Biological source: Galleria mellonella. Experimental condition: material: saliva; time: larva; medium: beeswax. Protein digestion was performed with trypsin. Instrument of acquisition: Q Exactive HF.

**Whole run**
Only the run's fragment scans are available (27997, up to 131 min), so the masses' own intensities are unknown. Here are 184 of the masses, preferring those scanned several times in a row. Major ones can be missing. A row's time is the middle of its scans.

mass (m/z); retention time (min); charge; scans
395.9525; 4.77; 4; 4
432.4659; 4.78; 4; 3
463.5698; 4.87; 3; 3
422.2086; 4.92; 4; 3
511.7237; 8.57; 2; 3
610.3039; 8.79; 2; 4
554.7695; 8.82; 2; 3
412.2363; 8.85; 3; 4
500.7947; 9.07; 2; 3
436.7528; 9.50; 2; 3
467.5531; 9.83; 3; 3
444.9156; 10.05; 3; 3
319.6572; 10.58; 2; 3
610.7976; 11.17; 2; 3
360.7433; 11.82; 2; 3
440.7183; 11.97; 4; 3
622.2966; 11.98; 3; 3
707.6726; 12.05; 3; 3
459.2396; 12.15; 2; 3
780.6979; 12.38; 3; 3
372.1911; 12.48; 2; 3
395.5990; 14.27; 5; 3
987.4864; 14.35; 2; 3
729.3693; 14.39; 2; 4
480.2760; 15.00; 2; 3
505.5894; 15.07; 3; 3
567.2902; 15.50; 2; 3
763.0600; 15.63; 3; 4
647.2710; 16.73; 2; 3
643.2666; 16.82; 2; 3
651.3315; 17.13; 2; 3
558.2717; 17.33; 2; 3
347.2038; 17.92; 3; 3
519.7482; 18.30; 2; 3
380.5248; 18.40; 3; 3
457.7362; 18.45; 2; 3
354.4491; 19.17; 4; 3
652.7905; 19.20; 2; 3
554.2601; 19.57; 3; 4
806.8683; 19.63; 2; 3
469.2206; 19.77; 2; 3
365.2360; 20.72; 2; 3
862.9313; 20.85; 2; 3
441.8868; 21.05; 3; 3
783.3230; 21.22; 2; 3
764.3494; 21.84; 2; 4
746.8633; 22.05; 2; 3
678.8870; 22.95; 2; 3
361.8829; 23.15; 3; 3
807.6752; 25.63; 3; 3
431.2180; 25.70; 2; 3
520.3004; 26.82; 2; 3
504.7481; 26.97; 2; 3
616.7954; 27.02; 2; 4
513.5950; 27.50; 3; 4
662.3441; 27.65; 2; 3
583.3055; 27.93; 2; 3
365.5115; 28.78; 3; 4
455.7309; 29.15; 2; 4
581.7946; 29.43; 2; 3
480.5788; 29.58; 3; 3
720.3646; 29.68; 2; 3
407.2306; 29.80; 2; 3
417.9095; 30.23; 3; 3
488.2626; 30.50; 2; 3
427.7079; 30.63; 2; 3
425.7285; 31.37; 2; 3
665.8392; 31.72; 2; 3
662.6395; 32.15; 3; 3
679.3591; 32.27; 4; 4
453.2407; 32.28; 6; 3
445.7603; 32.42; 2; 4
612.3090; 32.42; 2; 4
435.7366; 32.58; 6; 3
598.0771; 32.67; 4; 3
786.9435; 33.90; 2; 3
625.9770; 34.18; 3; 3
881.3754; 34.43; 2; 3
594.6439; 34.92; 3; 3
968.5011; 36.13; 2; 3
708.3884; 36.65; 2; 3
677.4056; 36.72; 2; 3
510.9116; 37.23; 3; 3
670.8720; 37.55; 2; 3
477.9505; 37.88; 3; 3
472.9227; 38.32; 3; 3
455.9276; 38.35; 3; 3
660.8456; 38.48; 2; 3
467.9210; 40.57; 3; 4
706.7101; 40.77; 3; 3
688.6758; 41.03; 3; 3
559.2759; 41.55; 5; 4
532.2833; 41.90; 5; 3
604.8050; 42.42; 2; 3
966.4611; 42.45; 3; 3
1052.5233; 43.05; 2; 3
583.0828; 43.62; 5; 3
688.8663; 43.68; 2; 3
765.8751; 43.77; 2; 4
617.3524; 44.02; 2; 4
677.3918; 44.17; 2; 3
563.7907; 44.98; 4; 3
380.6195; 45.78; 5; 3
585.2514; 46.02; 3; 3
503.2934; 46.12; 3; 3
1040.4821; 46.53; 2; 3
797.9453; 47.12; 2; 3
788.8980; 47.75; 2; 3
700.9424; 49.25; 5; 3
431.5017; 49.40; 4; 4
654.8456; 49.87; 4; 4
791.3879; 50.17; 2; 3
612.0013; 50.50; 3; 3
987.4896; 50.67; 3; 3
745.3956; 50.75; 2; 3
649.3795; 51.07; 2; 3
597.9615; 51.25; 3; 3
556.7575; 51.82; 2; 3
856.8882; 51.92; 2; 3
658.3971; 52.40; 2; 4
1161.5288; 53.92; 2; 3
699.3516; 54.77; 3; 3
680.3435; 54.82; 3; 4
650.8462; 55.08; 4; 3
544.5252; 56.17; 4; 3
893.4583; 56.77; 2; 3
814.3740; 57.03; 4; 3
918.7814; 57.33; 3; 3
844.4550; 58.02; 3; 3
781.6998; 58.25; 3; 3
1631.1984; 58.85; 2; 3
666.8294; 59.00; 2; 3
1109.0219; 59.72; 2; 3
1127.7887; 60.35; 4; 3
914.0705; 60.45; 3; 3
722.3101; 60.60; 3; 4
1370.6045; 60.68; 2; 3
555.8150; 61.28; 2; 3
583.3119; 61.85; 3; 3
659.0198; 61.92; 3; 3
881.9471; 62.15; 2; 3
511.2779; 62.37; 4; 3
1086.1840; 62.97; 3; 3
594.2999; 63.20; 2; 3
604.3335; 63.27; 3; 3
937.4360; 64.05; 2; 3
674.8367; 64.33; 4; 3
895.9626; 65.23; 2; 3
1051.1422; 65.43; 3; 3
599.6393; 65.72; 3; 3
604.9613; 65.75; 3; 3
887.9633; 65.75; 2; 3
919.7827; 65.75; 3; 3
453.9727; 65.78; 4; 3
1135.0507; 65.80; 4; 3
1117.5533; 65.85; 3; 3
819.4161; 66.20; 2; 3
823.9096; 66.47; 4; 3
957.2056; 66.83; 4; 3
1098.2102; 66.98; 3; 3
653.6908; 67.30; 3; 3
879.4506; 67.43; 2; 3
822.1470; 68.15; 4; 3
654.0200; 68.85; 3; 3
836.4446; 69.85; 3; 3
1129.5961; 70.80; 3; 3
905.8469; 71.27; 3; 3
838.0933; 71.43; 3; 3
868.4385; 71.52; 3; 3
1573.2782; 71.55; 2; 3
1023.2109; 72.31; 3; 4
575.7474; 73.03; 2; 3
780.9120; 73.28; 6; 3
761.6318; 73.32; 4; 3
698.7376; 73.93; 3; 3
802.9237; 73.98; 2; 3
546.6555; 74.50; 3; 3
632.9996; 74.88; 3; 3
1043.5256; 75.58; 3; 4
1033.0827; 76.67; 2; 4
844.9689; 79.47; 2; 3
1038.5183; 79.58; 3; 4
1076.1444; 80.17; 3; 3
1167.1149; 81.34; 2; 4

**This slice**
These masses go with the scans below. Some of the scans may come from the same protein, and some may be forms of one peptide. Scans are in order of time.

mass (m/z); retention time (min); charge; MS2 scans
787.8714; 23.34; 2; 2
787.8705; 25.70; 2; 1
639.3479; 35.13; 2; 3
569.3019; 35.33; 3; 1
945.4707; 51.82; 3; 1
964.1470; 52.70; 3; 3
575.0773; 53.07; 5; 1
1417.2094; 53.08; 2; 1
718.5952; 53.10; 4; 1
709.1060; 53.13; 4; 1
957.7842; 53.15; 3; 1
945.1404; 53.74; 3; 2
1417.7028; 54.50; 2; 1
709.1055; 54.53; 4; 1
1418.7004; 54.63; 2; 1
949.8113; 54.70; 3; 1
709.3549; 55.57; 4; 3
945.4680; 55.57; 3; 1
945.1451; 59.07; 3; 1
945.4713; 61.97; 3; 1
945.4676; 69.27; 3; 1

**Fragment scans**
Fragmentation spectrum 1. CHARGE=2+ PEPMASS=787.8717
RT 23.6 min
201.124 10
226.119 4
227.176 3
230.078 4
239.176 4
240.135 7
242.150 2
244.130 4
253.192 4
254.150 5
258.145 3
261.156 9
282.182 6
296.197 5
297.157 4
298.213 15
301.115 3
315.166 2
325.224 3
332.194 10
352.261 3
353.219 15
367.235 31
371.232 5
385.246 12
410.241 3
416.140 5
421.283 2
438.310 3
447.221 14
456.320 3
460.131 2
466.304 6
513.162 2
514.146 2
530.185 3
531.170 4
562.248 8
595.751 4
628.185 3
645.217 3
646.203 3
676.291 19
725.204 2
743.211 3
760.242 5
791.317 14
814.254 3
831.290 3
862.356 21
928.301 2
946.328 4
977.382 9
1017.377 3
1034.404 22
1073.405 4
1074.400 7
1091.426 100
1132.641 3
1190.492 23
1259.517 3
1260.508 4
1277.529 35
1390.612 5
Leading candidate: ALLSVGGDADNDDANK
ID confidence: high
From: Chitinase-like protein EN03 isoform X1 (LOC113519442, A0A6J1X3D8)
Matched peaks:
261.16 y2
332.19 y3
447.22 y4
562.25 y5
676.29 y6
791.32 y7
862.36 y8
977.38 y9
1034.40 y10
1091.43 y11
1190.49 y12
595.75 y12^2
1277.53 y13
1390.61 y14
298.21 b3
385.25 b4
244.13 y2-NH3
315.17 y3-NH3
1017.38 y10-NH3
1074.40 y11-NH3
1259.52 y13-H2O
1260.51 y13-NH3
367.24 b4-H2O
466.30 b5-H2O
201.12 int. LS
227.18 int. LL
230.08 int. DN
301.12 int. ADN
416.14 int. DADN
460.13 int. DNDD

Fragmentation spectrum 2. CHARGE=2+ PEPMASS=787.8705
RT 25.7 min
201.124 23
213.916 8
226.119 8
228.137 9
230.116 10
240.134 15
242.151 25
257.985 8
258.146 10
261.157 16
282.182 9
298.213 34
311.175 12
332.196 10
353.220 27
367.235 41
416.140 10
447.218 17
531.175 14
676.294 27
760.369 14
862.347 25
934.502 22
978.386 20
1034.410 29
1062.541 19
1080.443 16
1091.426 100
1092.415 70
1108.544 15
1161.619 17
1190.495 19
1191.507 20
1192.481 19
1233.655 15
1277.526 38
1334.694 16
Same precursor as scan 1, but 2 min later. Recurring here: that scan's y3, y4, y6, y8, y10, y11, y12 and y13.
Leading candidate: ALLSVGGDADNDDANK
ID confidence: high
From: Chitinase-like protein EN03 isoform X1 (LOC113519442, A0A6J1X3D8)
Matched peaks:
261.16 y2
332.20 y3
447.22 y4
676.29 y6
862.35 y8
1034.41 y10
1091.43 y11
1190.50 y12
1277.53 y13
298.21 b3
367.24 b4-H2O
201.12 int. LS
416.14 int. DADN
1191.51 y12 13C

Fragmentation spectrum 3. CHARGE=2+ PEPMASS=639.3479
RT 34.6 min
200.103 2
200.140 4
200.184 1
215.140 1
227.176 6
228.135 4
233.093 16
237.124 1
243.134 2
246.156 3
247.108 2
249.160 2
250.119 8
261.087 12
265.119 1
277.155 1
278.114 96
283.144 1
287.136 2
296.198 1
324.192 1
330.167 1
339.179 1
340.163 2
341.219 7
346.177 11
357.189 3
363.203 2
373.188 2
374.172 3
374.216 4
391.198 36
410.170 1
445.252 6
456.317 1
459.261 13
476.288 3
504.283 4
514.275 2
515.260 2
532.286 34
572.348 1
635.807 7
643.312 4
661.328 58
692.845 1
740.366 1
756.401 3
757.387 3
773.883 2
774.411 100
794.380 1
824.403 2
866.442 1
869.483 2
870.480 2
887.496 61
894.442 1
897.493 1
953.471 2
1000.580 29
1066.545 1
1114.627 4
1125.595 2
Leading candidate: YNLLLESAQAR
ID confidence: high
From: Chitinase-like protein EN03 isoform X1 (LOC113519442, A0A6J1X3D8)
Matched peaks:
246.16 y2
374.22 y3
445.25 y4
532.29 y5
661.33 y6
774.41 y7
887.50 y8
1000.58 y9
1114.63 y10
278.11 b2
391.20 b3
504.28 b4
357.19 y3-NH3
514.28 y5-H2O
515.26 y5-NH3
643.31 y6-H2O
756.40 y7-H2O
757.39 y7-NH3
869.48 y8-H2O
261.09 b2-NH3
373.19 b3-H2O
374.17 b3-NH3
250.12 a2
363.20 a3
476.29 a4
200.10 int. AQ
200.14 int. NL-CO
215.14 int. LE-CO
227.18 int. LL
228.14 int. NL
243.13 int. LE
287.14 int. SAQ
330.17 int. LES
341.22 int. NLL

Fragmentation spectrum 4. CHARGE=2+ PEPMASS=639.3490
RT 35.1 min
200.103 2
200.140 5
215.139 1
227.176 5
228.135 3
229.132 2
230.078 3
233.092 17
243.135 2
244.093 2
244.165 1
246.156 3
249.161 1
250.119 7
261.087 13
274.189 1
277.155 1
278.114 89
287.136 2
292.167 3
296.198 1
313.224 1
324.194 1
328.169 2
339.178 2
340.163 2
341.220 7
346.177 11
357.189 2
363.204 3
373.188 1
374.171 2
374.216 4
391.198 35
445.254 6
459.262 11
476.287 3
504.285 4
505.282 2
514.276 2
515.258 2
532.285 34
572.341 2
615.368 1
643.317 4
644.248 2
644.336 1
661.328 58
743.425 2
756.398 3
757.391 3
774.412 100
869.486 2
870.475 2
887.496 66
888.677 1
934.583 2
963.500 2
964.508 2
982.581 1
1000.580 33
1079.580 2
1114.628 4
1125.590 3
Same precursor as scan 3. Recurring here: that scan's y3, y4, y5, y6, y7, y8, y9 and y10.
Leading candidate: YNLLLESAQAR
ID confidence: high
From: Chitinase-like protein EN03 isoform X1 (LOC113519442, A0A6J1X3D8)
Matched peaks:
246.16 y2
374.22 y3
445.25 y4
532.29 y5
661.33 y6
774.41 y7
887.50 y8
1000.58 y9
1114.63 y10
278.11 b2
391.20 b3
504.29 b4
229.13 y2-NH3
357.19 y3-NH3
514.28 y5-H2O
515.26 y5-NH3
643.32 y6-H2O
756.40 y7-H2O
757.39 y7-NH3
869.49 y8-H2O
870.48 y8-NH3
261.09 b2-NH3
373.19 b3-H2O
374.17 b3-NH3
250.12 a2
363.20 a3
476.29 a4
200.10 int. AQ
200.14 int. NL-CO
215.14 int. LE-CO
227.18 int. LL
228.14 int. NL
243.14 int. LE
287.14 int. SAQ
341.22 int. NLL

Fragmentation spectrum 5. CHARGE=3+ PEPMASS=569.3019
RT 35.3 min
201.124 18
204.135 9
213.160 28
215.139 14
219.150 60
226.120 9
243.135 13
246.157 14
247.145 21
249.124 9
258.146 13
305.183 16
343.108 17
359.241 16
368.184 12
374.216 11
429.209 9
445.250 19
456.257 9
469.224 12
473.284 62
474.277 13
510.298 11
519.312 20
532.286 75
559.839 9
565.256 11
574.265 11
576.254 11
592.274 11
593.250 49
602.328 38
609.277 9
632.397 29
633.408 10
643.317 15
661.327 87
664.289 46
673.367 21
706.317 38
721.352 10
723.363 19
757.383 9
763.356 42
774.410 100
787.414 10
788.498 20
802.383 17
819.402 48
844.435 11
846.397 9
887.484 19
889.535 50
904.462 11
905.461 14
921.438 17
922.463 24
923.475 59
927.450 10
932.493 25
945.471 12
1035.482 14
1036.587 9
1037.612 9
Against scan 4, this peptide measures about 428.20 Da heavier. The peaks in common include scan 4's y2, y3, y4, y5, y6 and y7. Shifted by that mass: that scan's b2 to 706.32 (b6 here), b3 to 819.40 (b7 here), b4 to 932.49 (b8 here).
Leading candidate: DANKYNLLLESAQAR
ID confidence: high
From: Chitinase-like protein EN03 isoform X1 (LOC113519442, A0A6J1X3D8)
Matched peaks:
246.16 y2
374.22 y3
445.25 y4
532.29 y5
661.33 y6
774.41 y7
429.21 b4
592.27 b5
706.32 b6
819.40 b7
932.49 b8
643.32 y6-H2O
757.38 y7-NH3
787.41 y14-NH3^2
574.27 b5-H2O
802.38 b7-NH3

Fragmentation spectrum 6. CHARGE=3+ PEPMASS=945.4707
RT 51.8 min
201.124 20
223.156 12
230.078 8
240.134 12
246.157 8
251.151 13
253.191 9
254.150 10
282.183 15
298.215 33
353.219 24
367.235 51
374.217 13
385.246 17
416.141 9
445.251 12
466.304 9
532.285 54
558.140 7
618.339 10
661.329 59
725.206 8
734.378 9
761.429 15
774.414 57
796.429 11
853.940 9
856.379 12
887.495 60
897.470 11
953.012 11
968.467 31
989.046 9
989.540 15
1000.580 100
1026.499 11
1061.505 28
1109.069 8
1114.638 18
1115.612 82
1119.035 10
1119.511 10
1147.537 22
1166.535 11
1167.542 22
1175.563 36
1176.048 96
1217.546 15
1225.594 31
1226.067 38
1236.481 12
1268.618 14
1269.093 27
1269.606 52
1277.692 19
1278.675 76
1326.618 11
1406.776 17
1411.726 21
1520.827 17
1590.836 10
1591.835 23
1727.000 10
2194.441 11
Against scan 5, the neutral mass is about 1128.51 Da heavier. Recurring here: scan 5's y2, y3, y4, y5, y6 and y7.
Leading candidate: ALLSVGGDADNDDANKYN[+0.9840]LLLESAQAR
ID confidence: high
From: Chitinase-like protein EN03 isoform X1 (LOC113519442, A0A6J1X3D8)
Matched peaks:
246.16 y2
374.22 y3
445.25 y4
532.29 y5
661.33 y6
774.41 y7
887.50 y8
1000.58 y9
1115.61 y10
1278.68 y11
1406.78 y12
1520.83 y13
1591.84 y14
796.43 y14^2
853.94 y15^2
968.47 y17^2
1061.51 y19^2
1119.04 y20^2
1147.54 y21^2
1176.05 y22^2
1225.59 y23^2
1269.09 y24^2
298.22 b3
385.25 b4
1167.54 y22-NH3^2
367.24 b4-H2O
466.30 b5-H2O
201.12 int. LS
230.08 int. DN
416.14 int. DADN

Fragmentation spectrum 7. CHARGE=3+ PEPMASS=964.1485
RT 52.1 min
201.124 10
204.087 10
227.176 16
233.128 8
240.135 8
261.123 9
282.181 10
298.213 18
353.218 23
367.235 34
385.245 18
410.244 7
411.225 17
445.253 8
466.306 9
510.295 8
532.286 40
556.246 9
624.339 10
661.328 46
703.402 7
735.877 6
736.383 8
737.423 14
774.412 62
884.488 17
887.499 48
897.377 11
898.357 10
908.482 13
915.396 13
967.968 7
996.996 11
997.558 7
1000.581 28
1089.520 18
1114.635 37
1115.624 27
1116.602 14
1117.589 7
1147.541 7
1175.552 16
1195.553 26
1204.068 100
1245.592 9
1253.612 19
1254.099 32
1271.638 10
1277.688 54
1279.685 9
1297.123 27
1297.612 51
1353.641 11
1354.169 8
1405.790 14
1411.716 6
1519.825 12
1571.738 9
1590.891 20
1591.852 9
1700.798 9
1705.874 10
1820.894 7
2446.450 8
Compared with scan 6, the neutral mass is about 56.03 Da heavier. Recurring here: scan 6's b3, b4, y4, y5, y6, y7, y8 and y9. Moved by the same mass, divided by the ion's charge: scan 6's y19^2 to 1089.52, y21^2 to 1175.55, y22^2 to 1204.07, y23^2 to 1253.61, y24^2 to 1297.12.
Leading candidate: ALLSVGGDAD[+57.0215]NDDANKYNLLLESAQAR
ID confidence: low
Other contenders: ALLSVGGDADND[+57.0215]DANKYNLLLESAQAR (very low); ALLSVGGDADNDD[+57.0215]ANKYNLLLESAQAR (very low)
Too few site-determining ions to place the modification firmly.
From: Chitinase-like protein EN03 isoform X1 (LOC113519442, A0A6J1X3D8), if the peptide is right
Matched peaks, taking the likeliest candidate:
445.25 y4
532.29 y5
661.33 y6
774.41 y7
887.50 y8
1000.58 y9
1114.64 y10
1277.69 y11
1405.79 y12
703.40 y12^2
1519.83 y13
1590.89 y14
1705.87 y15
1820.89 y16
967.97 y17^2
1089.52 y19^2
1175.55 y21^2
1204.07 y22^2
1253.61 y23^2
1297.12 y24^2
1353.64 y25^2
298.21 b3
385.25 b4
1195.55 y22-NH3^2
367.24 b4-H2O
466.31 b5-H2O
201.12 int. LS
227.18 int. LL

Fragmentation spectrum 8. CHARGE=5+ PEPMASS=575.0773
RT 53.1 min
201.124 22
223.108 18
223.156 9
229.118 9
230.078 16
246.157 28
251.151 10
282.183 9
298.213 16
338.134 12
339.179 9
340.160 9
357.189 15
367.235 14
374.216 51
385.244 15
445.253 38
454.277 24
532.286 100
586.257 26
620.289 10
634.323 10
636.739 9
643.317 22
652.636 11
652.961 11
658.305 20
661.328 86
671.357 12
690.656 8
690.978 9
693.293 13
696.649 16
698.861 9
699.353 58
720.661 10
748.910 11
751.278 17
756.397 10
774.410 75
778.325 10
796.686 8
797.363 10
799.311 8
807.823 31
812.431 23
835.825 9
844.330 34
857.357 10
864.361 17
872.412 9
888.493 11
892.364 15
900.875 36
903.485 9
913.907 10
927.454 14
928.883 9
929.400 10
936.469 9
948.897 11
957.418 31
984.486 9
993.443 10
Relative to scan 6, this peptide measures about 36.96 Da heavier. The peaks in common include that scan's b3, b4, y2, y3, y4, y5, y6 and y7.
Leading candidate: ALLSVGGDADNDDANKYNLLLESAQAR with a calcium ion in place of two protons (+37.947 Da); the site is not settled
ID confidence: fairly high
From: Chitinase-like protein EN03 isoform X1 (LOC113519442, A0A6J1X3D8)
Matched peaks:
246.16 y2
374.22 y3
445.25 y4
532.29 y5
661.33 y6
774.41 y7
620.29 y16^3
658.31 y17^3
696.65 y18^3
796.69 y22^3
298.21 b3
385.24 b4
357.19 y3-NH3
643.32 y6-H2O
756.40 y7-H2O
367.24 b4-H2O
201.12 int. LS
230.08 int. DN

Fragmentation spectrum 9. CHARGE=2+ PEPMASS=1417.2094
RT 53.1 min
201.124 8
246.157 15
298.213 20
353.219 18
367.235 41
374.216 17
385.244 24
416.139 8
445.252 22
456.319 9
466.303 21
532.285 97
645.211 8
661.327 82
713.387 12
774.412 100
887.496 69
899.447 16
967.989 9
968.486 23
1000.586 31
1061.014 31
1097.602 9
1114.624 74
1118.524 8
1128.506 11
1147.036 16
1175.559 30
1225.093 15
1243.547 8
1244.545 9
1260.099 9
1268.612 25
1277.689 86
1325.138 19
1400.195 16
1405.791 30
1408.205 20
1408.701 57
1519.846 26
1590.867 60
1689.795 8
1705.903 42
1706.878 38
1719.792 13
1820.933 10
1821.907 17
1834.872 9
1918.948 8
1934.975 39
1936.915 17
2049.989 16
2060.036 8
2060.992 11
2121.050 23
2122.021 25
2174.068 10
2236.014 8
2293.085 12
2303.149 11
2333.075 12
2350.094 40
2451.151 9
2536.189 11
Compared with scan 6, the neutral mass is about 0.99 Da lighter. Shared peaks include that scan's y2, y3, y4, y5, y6, y7, y8 and y9. Moved by the same mass: that scan's y10 to 1114.62, y11 to 1277.69, y12 to 1405.79, y13 to 1519.85, y14 to 1590.87.
Leading candidate: ALLSVGGDADNDDANKYNLLLESAQAR
ID confidence: high
From: Chitinase-like protein EN03 isoform X1 (LOC113519442, A0A6J1X3D8)
Matched peaks:
246.16 y2
374.22 y3
445.25 y4
532.29 y5
661.33 y6
774.41 y7
887.50 y8
1000.59 y9
1114.62 y10
1277.69 y11
1405.79 y12
1519.85 y13
1590.87 y14
1705.90 y15
1820.93 y16
1934.98 y17
967.99 y17^2
2049.99 y18
2121.05 y19
1061.01 y19^2
2236.01 y20
1118.52 y20^2
2293.09 y21
1147.04 y21^2
2350.09 y22
1175.56 y22^2
1225.09 y23^2
2536.19 y24
1268.61 y24^2
1325.14 y25^2
298.21 b3
385.24 b4
713.39 b8
899.45 b10
1128.51 b12
1243.55 b13
1719.79 b17
1097.60 y10-NH3
2333.08 y22-NH3
1260.10 y24-NH3^2
367.24 b4-H2O
466.30 b5-H2O
1408.21 prec-H2O^2
1408.70 prec-NH3^2
201.12 int. LS
416.14 int. DADN
1244.55 b13 13C

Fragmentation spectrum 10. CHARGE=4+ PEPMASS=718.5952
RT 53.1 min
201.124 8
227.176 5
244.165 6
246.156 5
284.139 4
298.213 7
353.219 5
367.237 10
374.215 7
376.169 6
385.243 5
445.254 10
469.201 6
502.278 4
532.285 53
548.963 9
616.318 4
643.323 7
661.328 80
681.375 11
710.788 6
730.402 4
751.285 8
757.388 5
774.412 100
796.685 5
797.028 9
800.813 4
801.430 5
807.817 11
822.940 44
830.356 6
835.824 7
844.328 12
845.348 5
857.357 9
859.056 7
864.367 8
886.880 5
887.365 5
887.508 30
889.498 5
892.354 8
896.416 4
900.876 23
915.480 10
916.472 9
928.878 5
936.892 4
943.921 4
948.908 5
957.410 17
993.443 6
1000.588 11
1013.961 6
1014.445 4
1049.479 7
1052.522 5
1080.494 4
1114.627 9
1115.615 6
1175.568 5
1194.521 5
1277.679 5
Against scan 9, the neutral mass is about 37.95 Da heavier. The peaks in common include scan 9's y4, y5, y6, y7, y8, y9, y10 and y11. Moved by the same mass, divided by the ion's charge: that scan's y22^2 to 1194.52.
Leading candidate: ALLSVGGDADNDDANKYNLLLESAQAR plus a potassium ion in place of a proton (+37.956 Da), site not determined
ID confidence: fairly high
From: Chitinase-like protein EN03 isoform X1 (LOC113519442, A0A6J1X3D8)
Matched peaks:
246.16 y2
374.22 y3
445.25 y4
532.29 y5
661.33 y6
774.41 y7
887.51 y8
1000.59 y9
1114.63 y10
1277.68 y11
1194.52 y22^2
796.69 y22^3
896.42 y25^3
298.21 b3
385.24 b4
1049.48 b20^2
643.32 y6-H2O
757.39 y7-NH3
367.24 b4-H2O
201.12 int. LS
227.18 int. LL

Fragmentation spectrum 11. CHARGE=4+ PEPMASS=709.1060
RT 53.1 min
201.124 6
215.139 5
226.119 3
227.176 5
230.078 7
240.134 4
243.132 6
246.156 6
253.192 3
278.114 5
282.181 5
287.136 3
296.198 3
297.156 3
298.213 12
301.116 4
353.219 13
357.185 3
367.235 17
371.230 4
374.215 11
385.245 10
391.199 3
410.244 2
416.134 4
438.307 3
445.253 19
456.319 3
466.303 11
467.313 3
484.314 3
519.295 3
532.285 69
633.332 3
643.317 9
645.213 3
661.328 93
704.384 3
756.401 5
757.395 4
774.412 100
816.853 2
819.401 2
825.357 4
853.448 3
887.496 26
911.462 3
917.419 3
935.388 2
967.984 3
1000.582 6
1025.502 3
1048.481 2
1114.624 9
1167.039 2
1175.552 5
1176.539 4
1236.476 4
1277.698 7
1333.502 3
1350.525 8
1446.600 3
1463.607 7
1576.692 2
The same neutral mass as scan 9, in a different charge state and at about the same time. Shared peaks include that scan's y6, y7, y8, y9, y10, y11, y17^2 and y22^2.
Leading candidate: ALLSVGGDADNDDANKYNLLLESAQAR
ID confidence: high
From: Chitinase-like protein EN03 isoform X1 (LOC113519442, A0A6J1X3D8)
Matched peaks:
246.16 y2
374.22 y3
445.25 y4
532.29 y5
661.33 y6
774.41 y7
887.50 y8
1000.58 y9
1114.62 y10
1277.70 y11
853.45 y15^2
967.98 y17^2
1025.50 y18^2
1175.55 y22^2
298.21 b3
385.25 b4
484.31 b5
917.42 b18^2
357.19 y3-NH3
643.32 y6-H2O
756.40 y7-H2O
1167.04 y22-NH3^2
367.24 b4-H2O
466.30 b5-H2O
456.32 a5
201.12 int. LS
215.14 int. LE-CO
227.18 int. LL
230.08 int. DN
243.13 int. LE
278.11 int. YN
287.14 int. SAQ
301.12 int. ADN
391.20 int. YNL
519.30 int. KYNL

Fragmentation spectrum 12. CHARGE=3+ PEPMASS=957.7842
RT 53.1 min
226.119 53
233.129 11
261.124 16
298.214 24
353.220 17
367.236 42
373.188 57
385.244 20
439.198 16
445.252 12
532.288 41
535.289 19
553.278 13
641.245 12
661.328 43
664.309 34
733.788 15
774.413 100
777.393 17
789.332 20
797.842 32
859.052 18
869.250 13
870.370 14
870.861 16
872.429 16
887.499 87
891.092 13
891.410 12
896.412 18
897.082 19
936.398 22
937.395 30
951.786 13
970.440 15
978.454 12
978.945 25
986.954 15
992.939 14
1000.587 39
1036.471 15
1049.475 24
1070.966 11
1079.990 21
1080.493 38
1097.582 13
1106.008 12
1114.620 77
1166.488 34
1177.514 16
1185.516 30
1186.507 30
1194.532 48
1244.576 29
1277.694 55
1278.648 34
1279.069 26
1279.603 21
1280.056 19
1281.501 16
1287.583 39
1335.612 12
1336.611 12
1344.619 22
Same neutral mass as scan 8, at another charge and at about the same time. A modification may sit on another residue here, which would move the fragments between the two sites. Shared peaks include scan 8's b3, b4, y4, y5, y6 and y7.
Leading candidate: ALLSVGGDADNDDANKYNLLLESAQAR plus a calcium ion in place of two protons (+37.947 Da), site not determined
ID confidence: fairly high
From: Chitinase-like protein EN03 isoform X1 (LOC113519442, A0A6J1X3D8)
Matched peaks:
445.25 y4
532.29 y5
661.33 y6
774.41 y7
887.50 y8
1000.59 y9
1114.62 y10
1277.69 y11
986.95 y17^2
1079.99 y19^2
1194.53 y22^2
1287.58 y24^2
896.41 y25^3
298.21 b3
385.24 b4
1281.50 b13
797.84 b16^2
936.40 b18^2
992.94 b19^2
1049.48 b20^2
1106.01 b21^2
1097.58 y10-NH3
978.45 y17-NH3^2
1070.97 y19-H2O^2
1185.52 y22-H2O^2
1279.07 y24-NH3^2
1335.61 y25-NH3^2
367.24 b4-H2O
789.33 b16-NH3^2
870.37 b17-H2O^2
870.86 b17-NH3^2
951.79 prec-H2O^3
1080.49 y19^2 13C

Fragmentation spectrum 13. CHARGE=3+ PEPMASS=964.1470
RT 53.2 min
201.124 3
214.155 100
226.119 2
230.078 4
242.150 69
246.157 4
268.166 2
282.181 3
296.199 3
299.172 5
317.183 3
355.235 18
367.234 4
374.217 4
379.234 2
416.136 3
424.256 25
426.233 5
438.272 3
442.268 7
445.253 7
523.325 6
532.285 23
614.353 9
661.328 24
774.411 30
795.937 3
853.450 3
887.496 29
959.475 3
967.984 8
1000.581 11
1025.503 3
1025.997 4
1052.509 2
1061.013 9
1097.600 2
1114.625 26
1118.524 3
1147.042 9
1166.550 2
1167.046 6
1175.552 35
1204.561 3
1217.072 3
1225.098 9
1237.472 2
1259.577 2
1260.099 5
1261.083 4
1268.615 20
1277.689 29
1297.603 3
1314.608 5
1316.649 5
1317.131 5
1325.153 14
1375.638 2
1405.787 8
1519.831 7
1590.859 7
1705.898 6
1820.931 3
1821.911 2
Leading candidate: unknown

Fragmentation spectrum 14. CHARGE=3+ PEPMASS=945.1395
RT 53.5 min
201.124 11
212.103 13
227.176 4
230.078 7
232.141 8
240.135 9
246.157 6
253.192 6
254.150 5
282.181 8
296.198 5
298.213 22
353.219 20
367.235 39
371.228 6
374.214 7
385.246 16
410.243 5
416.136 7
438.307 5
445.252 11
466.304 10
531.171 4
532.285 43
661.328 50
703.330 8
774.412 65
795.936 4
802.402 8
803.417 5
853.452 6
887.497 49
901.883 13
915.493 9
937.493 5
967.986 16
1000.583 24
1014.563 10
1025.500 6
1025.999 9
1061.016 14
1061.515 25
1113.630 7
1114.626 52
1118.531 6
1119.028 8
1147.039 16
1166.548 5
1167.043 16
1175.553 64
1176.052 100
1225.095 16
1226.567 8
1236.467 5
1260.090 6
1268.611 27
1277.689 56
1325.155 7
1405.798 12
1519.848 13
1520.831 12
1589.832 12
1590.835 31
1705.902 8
Same neutral mass as scan 11, at another charge and at about the same time. Shared peaks include scan 11's y8, y9, y10, y11, y15^2, y17^2, y18^2 and y22^2.
Leading candidate: ALLSVGGDADNDDANKYNLLLESAQAR
ID confidence: high
From: Chitinase-like protein EN03 isoform X1 (LOC113519442, A0A6J1X3D8)
Matched peaks:
246.16 y2
374.21 y3
445.25 y4
532.29 y5
661.33 y6
774.41 y7
887.50 y8
1000.58 y9
1114.63 y10
1277.69 y11
795.94 y14^2
1705.90 y15
853.45 y15^2
967.99 y17^2
1025.50 y18^2
1061.02 y19^2
1118.53 y20^2
1147.04 y21^2
1175.55 y22^2
1225.10 y23^2
1268.61 y24^2
1325.16 y25^2
298.21 b3
385.25 b4
1166.55 y22-H2O^2
1167.04 y22-NH3^2
1260.09 y24-NH3^2
367.24 b4-H2O
466.30 b5-H2O
201.12 int. LS
227.18 int. LL
230.08 int. DN
1026.00 y18^2 13C
1061.52 y19^2 13C
1119.03 y20^2 13C
1176.05 y22^2 13C

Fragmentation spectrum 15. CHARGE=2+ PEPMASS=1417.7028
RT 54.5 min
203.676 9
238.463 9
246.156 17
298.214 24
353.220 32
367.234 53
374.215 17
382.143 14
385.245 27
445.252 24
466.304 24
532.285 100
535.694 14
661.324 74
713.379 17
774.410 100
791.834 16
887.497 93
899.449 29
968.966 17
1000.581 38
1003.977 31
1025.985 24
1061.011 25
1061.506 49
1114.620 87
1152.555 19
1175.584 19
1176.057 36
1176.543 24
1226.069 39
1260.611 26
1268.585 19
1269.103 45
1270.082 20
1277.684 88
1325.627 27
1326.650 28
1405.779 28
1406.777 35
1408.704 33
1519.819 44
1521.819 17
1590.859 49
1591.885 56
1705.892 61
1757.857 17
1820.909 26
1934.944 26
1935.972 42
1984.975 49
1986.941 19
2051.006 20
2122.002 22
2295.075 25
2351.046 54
The same neutral mass as scan 6, at another charge, but 3 min later. A modification may sit on another residue here, which would move the fragments between the two sites. Recurring here: that scan's y5, y6, y7, y8, y9, y19^2, y22^2 and y24^2.
Leading candidate: ALLSVGGDADN[+0.9840]DDANKYNLLLESAQAR
ID confidence: high
From: Chitinase-like protein EN03 isoform X1 (LOC113519442, A0A6J1X3D8)
Matched peaks:
246.16 y2
374.22 y3
445.25 y4
532.29 y5
661.32 y6
774.41 y7
887.50 y8
1000.58 y9
1114.62 y10
1277.68 y11
1405.78 y12
1519.82 y13
1590.86 y14
1705.89 y15
1820.91 y16
1025.99 y18^2
2122.00 y19
1061.51 y19^2
2351.05 y22
1176.06 y22^2
1269.10 y24^2
1325.63 y25^2
298.21 b3
385.25 b4
713.38 b8
899.45 b10
367.23 b4-H2O
466.30 b5-H2O
1408.70 prec-H2O^2
1406.78 y12 13C

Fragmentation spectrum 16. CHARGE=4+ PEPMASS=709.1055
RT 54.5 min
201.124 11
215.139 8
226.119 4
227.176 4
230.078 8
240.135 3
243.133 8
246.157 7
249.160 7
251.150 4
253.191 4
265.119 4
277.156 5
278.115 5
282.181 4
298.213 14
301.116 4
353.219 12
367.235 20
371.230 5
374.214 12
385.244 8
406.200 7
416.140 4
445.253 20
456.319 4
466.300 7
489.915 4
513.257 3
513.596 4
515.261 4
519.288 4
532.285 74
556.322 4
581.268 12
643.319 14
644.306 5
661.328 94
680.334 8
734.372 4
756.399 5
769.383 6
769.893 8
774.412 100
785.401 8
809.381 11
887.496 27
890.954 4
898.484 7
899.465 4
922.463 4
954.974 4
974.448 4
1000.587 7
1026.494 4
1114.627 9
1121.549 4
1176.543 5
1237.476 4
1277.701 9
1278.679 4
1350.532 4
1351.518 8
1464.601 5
Same precursor as scan 11. Recurring here: scan 11's y4, y5, y6, y7, y8, y9, y10 and y11.
Leading candidate: ALLSVGGDADNDDANKYNLLLESAQAR
ID confidence: fairly high
From: Chitinase-like protein EN03 isoform X1 (LOC113519442, A0A6J1X3D8)
Matched peaks:
246.16 y2
374.21 y3
445.25 y4
532.29 y5
661.33 y6
774.41 y7
887.50 y8
1000.59 y9
1114.63 y10
1277.70 y11
298.21 b3
385.24 b4
515.26 y5-NH3
643.32 y6-H2O
644.31 y6-NH3
756.40 y7-H2O
367.24 b4-H2O
466.30 b5-H2O
201.12 int. LS
215.14 int. LE-CO
227.18 int. LL
230.08 int. DN
243.13 int. LE
278.12 int. YN
301.12 int. ADN
416.14 int. DADN

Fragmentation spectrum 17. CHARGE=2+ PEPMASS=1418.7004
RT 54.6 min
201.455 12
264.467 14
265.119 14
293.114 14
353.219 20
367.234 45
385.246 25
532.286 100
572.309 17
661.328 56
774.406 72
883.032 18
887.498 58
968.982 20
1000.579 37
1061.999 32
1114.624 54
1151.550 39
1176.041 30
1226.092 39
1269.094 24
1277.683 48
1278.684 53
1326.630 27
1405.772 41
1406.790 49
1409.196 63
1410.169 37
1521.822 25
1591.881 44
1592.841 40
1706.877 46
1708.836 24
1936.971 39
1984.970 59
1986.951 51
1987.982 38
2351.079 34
Leading candidate: ALLSVGGDADNDDAN[+0.9840]KYNLLLESAQAR with an M+2 precursor
ID confidence: fairly high
From: Chitinase-like protein EN03 isoform X1 (LOC113519442, A0A6J1X3D8)
Matched peaks:
532.29 y5
661.33 y6
774.41 y7
887.50 y8
1000.58 y9
1114.62 y10
1277.68 y11
1405.77 y12
1706.88 y15
2351.08 y22
1176.04 y22^2
1269.09 y24^2
385.25 b4
367.23 b4-H2O
1409.20 prec-NH3^2
1278.68 y11 13C

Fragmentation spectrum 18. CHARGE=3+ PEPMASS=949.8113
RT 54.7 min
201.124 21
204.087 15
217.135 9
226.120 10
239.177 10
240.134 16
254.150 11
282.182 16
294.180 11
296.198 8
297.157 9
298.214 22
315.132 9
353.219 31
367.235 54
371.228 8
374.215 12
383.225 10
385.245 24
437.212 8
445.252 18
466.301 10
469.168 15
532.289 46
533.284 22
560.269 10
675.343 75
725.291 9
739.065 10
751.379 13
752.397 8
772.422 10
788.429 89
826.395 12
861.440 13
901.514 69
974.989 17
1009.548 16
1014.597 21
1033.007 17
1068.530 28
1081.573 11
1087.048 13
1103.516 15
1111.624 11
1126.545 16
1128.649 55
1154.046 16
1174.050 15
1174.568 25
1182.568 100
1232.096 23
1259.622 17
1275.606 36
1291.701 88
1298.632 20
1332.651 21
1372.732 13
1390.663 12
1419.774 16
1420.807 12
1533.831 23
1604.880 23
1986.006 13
Compared with scan 9, this peptide measures about 14.01 Da heavier. Recurring here: scan 9's b3, b4, y3, y4 and y5. Shifted by that mass: that scan's y6 to 675.34, y7 to 788.43, y8 to 901.51, y9 to 1014.60, y10 to 1128.65.
Leading candidate: ALLSVGGDADNDDANKYNLLLE[+14.0157]SAQAR
ID confidence: fairly high
From: Chitinase-like protein EN03 isoform X1 (LOC113519442, A0A6J1X3D8)
Matched peaks:
374.22 y3
445.25 y4
532.29 y5
675.34 y6
788.43 y7
901.51 y8
1014.60 y9
1128.65 y10
1291.70 y11
1533.83 y13
1604.88 y14
974.99 y17^2
1154.05 y21^2
1182.57 y22^2
1232.10 y23^2
1275.61 y24^2
298.21 b3
385.25 b4
1087.05 b21^2
1111.62 y10-NH3
1174.05 y22-NH3^2
367.24 b4-H2O
466.30 b5-H2O
201.12 int. LS

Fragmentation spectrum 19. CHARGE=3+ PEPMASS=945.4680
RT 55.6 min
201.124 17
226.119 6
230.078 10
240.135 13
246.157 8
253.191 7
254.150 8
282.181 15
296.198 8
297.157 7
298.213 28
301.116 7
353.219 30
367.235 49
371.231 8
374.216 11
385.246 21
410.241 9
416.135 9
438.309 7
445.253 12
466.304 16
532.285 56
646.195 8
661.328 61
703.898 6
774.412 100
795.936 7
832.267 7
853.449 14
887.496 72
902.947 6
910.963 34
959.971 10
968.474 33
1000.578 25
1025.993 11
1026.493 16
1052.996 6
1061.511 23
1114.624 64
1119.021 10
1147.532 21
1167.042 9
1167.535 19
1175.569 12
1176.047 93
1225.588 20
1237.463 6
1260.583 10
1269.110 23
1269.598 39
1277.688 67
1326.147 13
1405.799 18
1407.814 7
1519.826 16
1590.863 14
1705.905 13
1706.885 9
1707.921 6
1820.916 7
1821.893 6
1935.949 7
Same precursor as scan 6, but 4 min later. A modification may sit on another residue here, which would move the fragments between the two sites. The peaks in common include that scan's y8, y9, y17^2, y19^2, y20^2, y21^2, y22^2 and y23^2.
Leading candidate: ALLSVGGDADN[+0.9840]DDANKYNLLLESAQAR
ID confidence: high
From: Chitinase-like protein EN03 isoform X1 (LOC113519442, A0A6J1X3D8)
Matched peaks:
246.16 y2
374.22 y3
445.25 y4
532.29 y5
661.33 y6
774.41 y7
887.50 y8
1000.58 y9
1114.62 y10
1277.69 y11
1519.83 y13
1590.86 y14
795.94 y14^2
1705.91 y15
853.45 y15^2
1820.92 y16
910.96 y16^2
1935.95 y17
968.47 y17^2
1025.99 y18^2
1061.51 y19^2
1119.02 y20^2
1147.53 y21^2
1176.05 y22^2
1225.59 y23^2
298.21 b3
385.25 b4
959.97 y17-NH3^2
1053.00 y19-NH3^2
1167.04 y22-H2O^2
1167.54 y22-NH3^2
1260.58 y24-NH3^2
367.24 b4-H2O
466.30 b5-H2O
201.12 int. LS
230.08 int. GGD
301.12 int. DAN
1026.49 y18^2 13C

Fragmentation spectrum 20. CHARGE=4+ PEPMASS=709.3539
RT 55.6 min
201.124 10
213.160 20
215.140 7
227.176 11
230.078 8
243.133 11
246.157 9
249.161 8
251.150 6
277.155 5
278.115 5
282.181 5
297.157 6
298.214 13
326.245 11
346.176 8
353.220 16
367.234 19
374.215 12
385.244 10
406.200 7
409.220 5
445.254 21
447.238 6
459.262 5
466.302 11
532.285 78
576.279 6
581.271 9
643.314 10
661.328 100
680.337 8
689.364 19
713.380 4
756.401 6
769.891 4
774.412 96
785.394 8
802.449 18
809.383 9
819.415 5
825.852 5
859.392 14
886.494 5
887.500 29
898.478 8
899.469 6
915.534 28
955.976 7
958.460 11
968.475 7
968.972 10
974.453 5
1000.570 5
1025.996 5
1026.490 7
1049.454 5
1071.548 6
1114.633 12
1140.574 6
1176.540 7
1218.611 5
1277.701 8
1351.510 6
The same neutral mass as scan 6, in a different charge state, but 4 min later. A modification may sit on another residue here, which would move the fragments between the two sites. Recurring here: scan 6's y3, y4, y5, y6, y7, y8, y9 and y17^2.
Leading candidate: ALLSVGGDADN[+0.9840]DDANKYNLLLESAQAR
ID confidence: low
Other contenders: ALLSVGGDADNDDAN[+0.9840]KYNLLLESAQAR (low)
Too few site-determining ions to place the modification firmly.
From: Chitinase-like protein EN03 isoform X1 (LOC113519442, A0A6J1X3D8)
Matched peaks, taking the likeliest candidate:
246.16 y2
374.22 y3
445.25 y4
532.29 y5
661.33 y6
774.41 y7
887.50 y8
1000.57 y9
1114.63 y10
1277.70 y11
968.48 y17^2
1026.00 y18^2
298.21 b3
385.24 b4
713.38 b8
974.45 b19^2
643.31 y6-H2O
756.40 y7-H2O
367.23 b4-H2O
466.30 b5-H2O
201.12 int. LS
215.14 int. LE-CO
227.18 int. LL
230.08 int. GGD
243.13 int. LE
278.12 int. YN
968.97 y17^2 13C
1026.49 y18^2 13C

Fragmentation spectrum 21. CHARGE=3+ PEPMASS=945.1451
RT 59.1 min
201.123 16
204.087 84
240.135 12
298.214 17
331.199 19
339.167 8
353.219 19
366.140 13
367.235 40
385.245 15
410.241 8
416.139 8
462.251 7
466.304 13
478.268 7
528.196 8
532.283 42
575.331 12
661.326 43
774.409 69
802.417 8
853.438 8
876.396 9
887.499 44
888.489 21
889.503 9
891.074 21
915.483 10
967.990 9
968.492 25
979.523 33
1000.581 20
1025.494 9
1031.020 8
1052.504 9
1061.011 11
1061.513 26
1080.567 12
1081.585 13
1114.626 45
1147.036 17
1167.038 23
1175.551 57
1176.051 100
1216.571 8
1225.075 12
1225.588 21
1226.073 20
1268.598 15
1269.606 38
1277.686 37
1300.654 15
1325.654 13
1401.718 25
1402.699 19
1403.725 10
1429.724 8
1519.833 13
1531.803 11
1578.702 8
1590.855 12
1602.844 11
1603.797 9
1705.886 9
The same neutral mass as scan 9, at another charge, but 6 min later. Shared peaks include scan 9's y14, y15, y17^2, y19^2, y21^2, y22^2, y23^2 and y24^2.
Leading candidate: ALLSVGGDADNDDANKYNLLLESAQAR
ID confidence: fairly high
From: Chitinase-like protein EN03 isoform X1 (LOC113519442, A0A6J1X3D8)
Matched peaks:
532.28 y5
661.33 y6
774.41 y7
887.50 y8
1000.58 y9
1114.63 y10
1277.69 y11
1519.83 y13
1590.86 y14
1705.89 y15
853.44 y15^2
967.99 y17^2
1025.49 y18^2
1061.01 y19^2
1147.04 y21^2
1175.55 y22^2
1225.08 y23^2
1268.60 y24^2
298.21 b3
385.25 b4
1052.50 y19-NH3^2
1167.04 y22-NH3^2
1216.57 y23-NH3^2
367.24 b4-H2O
466.30 b5-H2O
201.12 int. LS
416.14 int. DADN
1061.51 y19^2 13C
1176.05 y22^2 13C

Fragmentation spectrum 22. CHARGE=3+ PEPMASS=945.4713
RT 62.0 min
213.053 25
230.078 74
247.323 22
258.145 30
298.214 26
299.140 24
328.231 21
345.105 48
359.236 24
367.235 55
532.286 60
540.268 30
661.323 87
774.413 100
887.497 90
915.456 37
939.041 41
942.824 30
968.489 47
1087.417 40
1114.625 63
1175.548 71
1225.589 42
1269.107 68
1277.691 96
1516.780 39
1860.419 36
Leading candidate: ALLSVGGDADN[+0.9840]DDANKYNLLLESAQAR
ID confidence: low
Other contenders: ALLSVGGDADNDDAN[+0.9840]KYNLLLESAQAR (very low); ALLSVGGDADNDDANKYNLLLESAQAR with an M+1 precursor (very low)
From: Chitinase-like protein EN03 isoform X1 (LOC113519442, A0A6J1X3D8)
Matched peaks, taking the likeliest candidate:
532.29 y5
661.32 y6
774.41 y7
887.50 y8
1114.63 y10
1277.69 y11
968.49 y17^2
1225.59 y23^2
1269.11 y24^2
298.21 b3
367.24 b4-H2O
230.08 int. GGD

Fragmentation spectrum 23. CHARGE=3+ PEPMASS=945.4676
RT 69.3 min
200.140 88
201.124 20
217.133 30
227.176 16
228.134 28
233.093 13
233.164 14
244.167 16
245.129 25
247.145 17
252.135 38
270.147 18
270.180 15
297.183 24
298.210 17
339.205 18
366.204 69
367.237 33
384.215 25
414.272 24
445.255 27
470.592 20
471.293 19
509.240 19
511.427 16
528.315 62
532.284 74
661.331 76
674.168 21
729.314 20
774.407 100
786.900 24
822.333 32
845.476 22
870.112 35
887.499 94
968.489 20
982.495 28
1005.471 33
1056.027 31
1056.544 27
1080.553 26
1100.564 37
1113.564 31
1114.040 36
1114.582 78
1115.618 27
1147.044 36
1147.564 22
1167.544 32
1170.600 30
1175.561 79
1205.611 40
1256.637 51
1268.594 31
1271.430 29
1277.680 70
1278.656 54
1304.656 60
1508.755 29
Leading candidate: ALLSVGGDADNDDANKYNLLLESAQAR with an M+1 precursor
ID confidence: low
Other contenders: ALLSVGGDADNDDANKYN[+0.9840]LLLESAQAR (very low); ALLSVGGDADN[+0.9840]DDANKYNLLLESAQAR (very low); ALLSVGGDADNDDAN[+0.9840]KYNLLLESAQAR (very low)
From: Chitinase-like protein EN03 isoform X1 (LOC113519442, A0A6J1X3D8), if the peptide is right
Matched peaks, taking the likeliest candidate:
445.26 y4
532.28 y5
661.33 y6
774.41 y7
887.50 y8
1277.68 y11
1147.04 y21^2
1175.56 y22^2
1268.59 y24^2
298.21 b3
367.24 b4-H2O

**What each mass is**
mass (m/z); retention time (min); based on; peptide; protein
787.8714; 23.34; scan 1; ALLSVGGDADNDDANK; Chitinase-like protein EN03 isoform X1 (A0A6J1X3D8)
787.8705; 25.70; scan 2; ALLSVGGDADNDDANK; Chitinase-like protein EN03 isoform X1 (A0A6J1X3D8)
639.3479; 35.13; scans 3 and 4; YNLLLESAQAR; Chitinase-like protein EN03 isoform X1 (A0A6J1X3D8)
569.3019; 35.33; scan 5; DANKYNLLLESAQAR; Chitinase-like protein EN03 isoform X1 (A0A6J1X3D8)
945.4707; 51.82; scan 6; ALLSVGGDADNDDANKYN[+0.9840]LLLESAQAR; Chitinase-like protein EN03 isoform X1 (A0A6J1X3D8)
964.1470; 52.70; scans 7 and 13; ALLSVGGDAD[+57.0215]NDDANKYNLLLESAQAR (uncertain); Chitinase-like protein EN03 isoform X1 (A0A6J1X3D8), if the peptide is right
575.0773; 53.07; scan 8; ALLSVGGDADNDDANKYNLLLESAQAR plus a calcium ion in place of two protons (+37.947 Da), site not determined; Chitinase-like protein EN03 isoform X1 (A0A6J1X3D8)
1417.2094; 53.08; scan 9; ALLSVGGDADNDDANKYNLLLESAQAR; Chitinase-like protein EN03 isoform X1 (A0A6J1X3D8)
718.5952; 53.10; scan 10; ALLSVGGDADNDDANKYNLLLESAQAR with a potassium ion in place of a proton (+37.956 Da); the site is not settled; Chitinase-like protein EN03 isoform X1 (A0A6J1X3D8)
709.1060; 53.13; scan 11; ALLSVGGDADNDDANKYNLLLESAQAR; Chitinase-like protein EN03 isoform X1 (A0A6J1X3D8)
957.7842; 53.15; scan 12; ALLSVGGDADNDDANKYNLLLESAQAR + a calcium ion in place of two protons (+37.947 Da) (site open); Chitinase-like protein EN03 isoform X1 (A0A6J1X3D8)
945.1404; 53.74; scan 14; ALLSVGGDADNDDANKYNLLLESAQAR; Chitinase-like protein EN03 isoform X1 (A0A6J1X3D8)
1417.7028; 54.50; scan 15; ALLSVGGDADN[+0.9840]DDANKYNLLLESAQAR; Chitinase-like protein EN03 isoform X1 (A0A6J1X3D8)
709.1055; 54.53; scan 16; ALLSVGGDADNDDANKYNLLLESAQAR; Chitinase-like protein EN03 isoform X1 (A0A6J1X3D8)
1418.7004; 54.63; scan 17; ALLSVGGDADNDDAN[+0.9840]KYNLLLESAQAR with an M+2 precursor; Chitinase-like protein EN03 isoform X1 (A0A6J1X3D8)
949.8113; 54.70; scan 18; ALLSVGGDADNDDANKYNLLLE[+14.0157]SAQAR; Chitinase-like protein EN03 isoform X1 (A0A6J1X3D8)
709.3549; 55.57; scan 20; ALLSVGGDADN[+0.9840]DDANKYNLLLESAQAR (site uncertain); Chitinase-like protein EN03 isoform X1 (A0A6J1X3D8)
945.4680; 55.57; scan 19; ALLSVGGDADN[+0.9840]DDANKYNLLLESAQAR; Chitinase-like protein EN03 isoform X1 (A0A6J1X3D8)
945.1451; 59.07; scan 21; ALLSVGGDADNDDANKYNLLLESAQAR; Chitinase-like protein EN03 isoform X1 (A0A6J1X3D8)
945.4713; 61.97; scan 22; ALLSVGGDADN[+0.9840]DDANKYNLLLESAQAR (modification uncertain); Chitinase-like protein EN03 isoform X1 (A0A6J1X3D8)
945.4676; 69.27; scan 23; ALLSVGGDADNDDANKYNLLLESAQAR with an M+1 precursor (only a guess); Chitinase-like protein EN03 isoform X1 (A0A6J1X3D8), if the peptide is right

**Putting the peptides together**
- Scans 1, 2, 3, 4, 5, 6, 8, 9, 10, 11, 12, 14, 15, 16, 17, 18, 19, 20, 21 and 22: 4 peptides of Chitinase-like protein EN03 isoform X1 (LOC113519442, A0A6J1X3D8). These scans cover residues 109-135 of its 443 residues. Scans 7 and 23 may belong here too.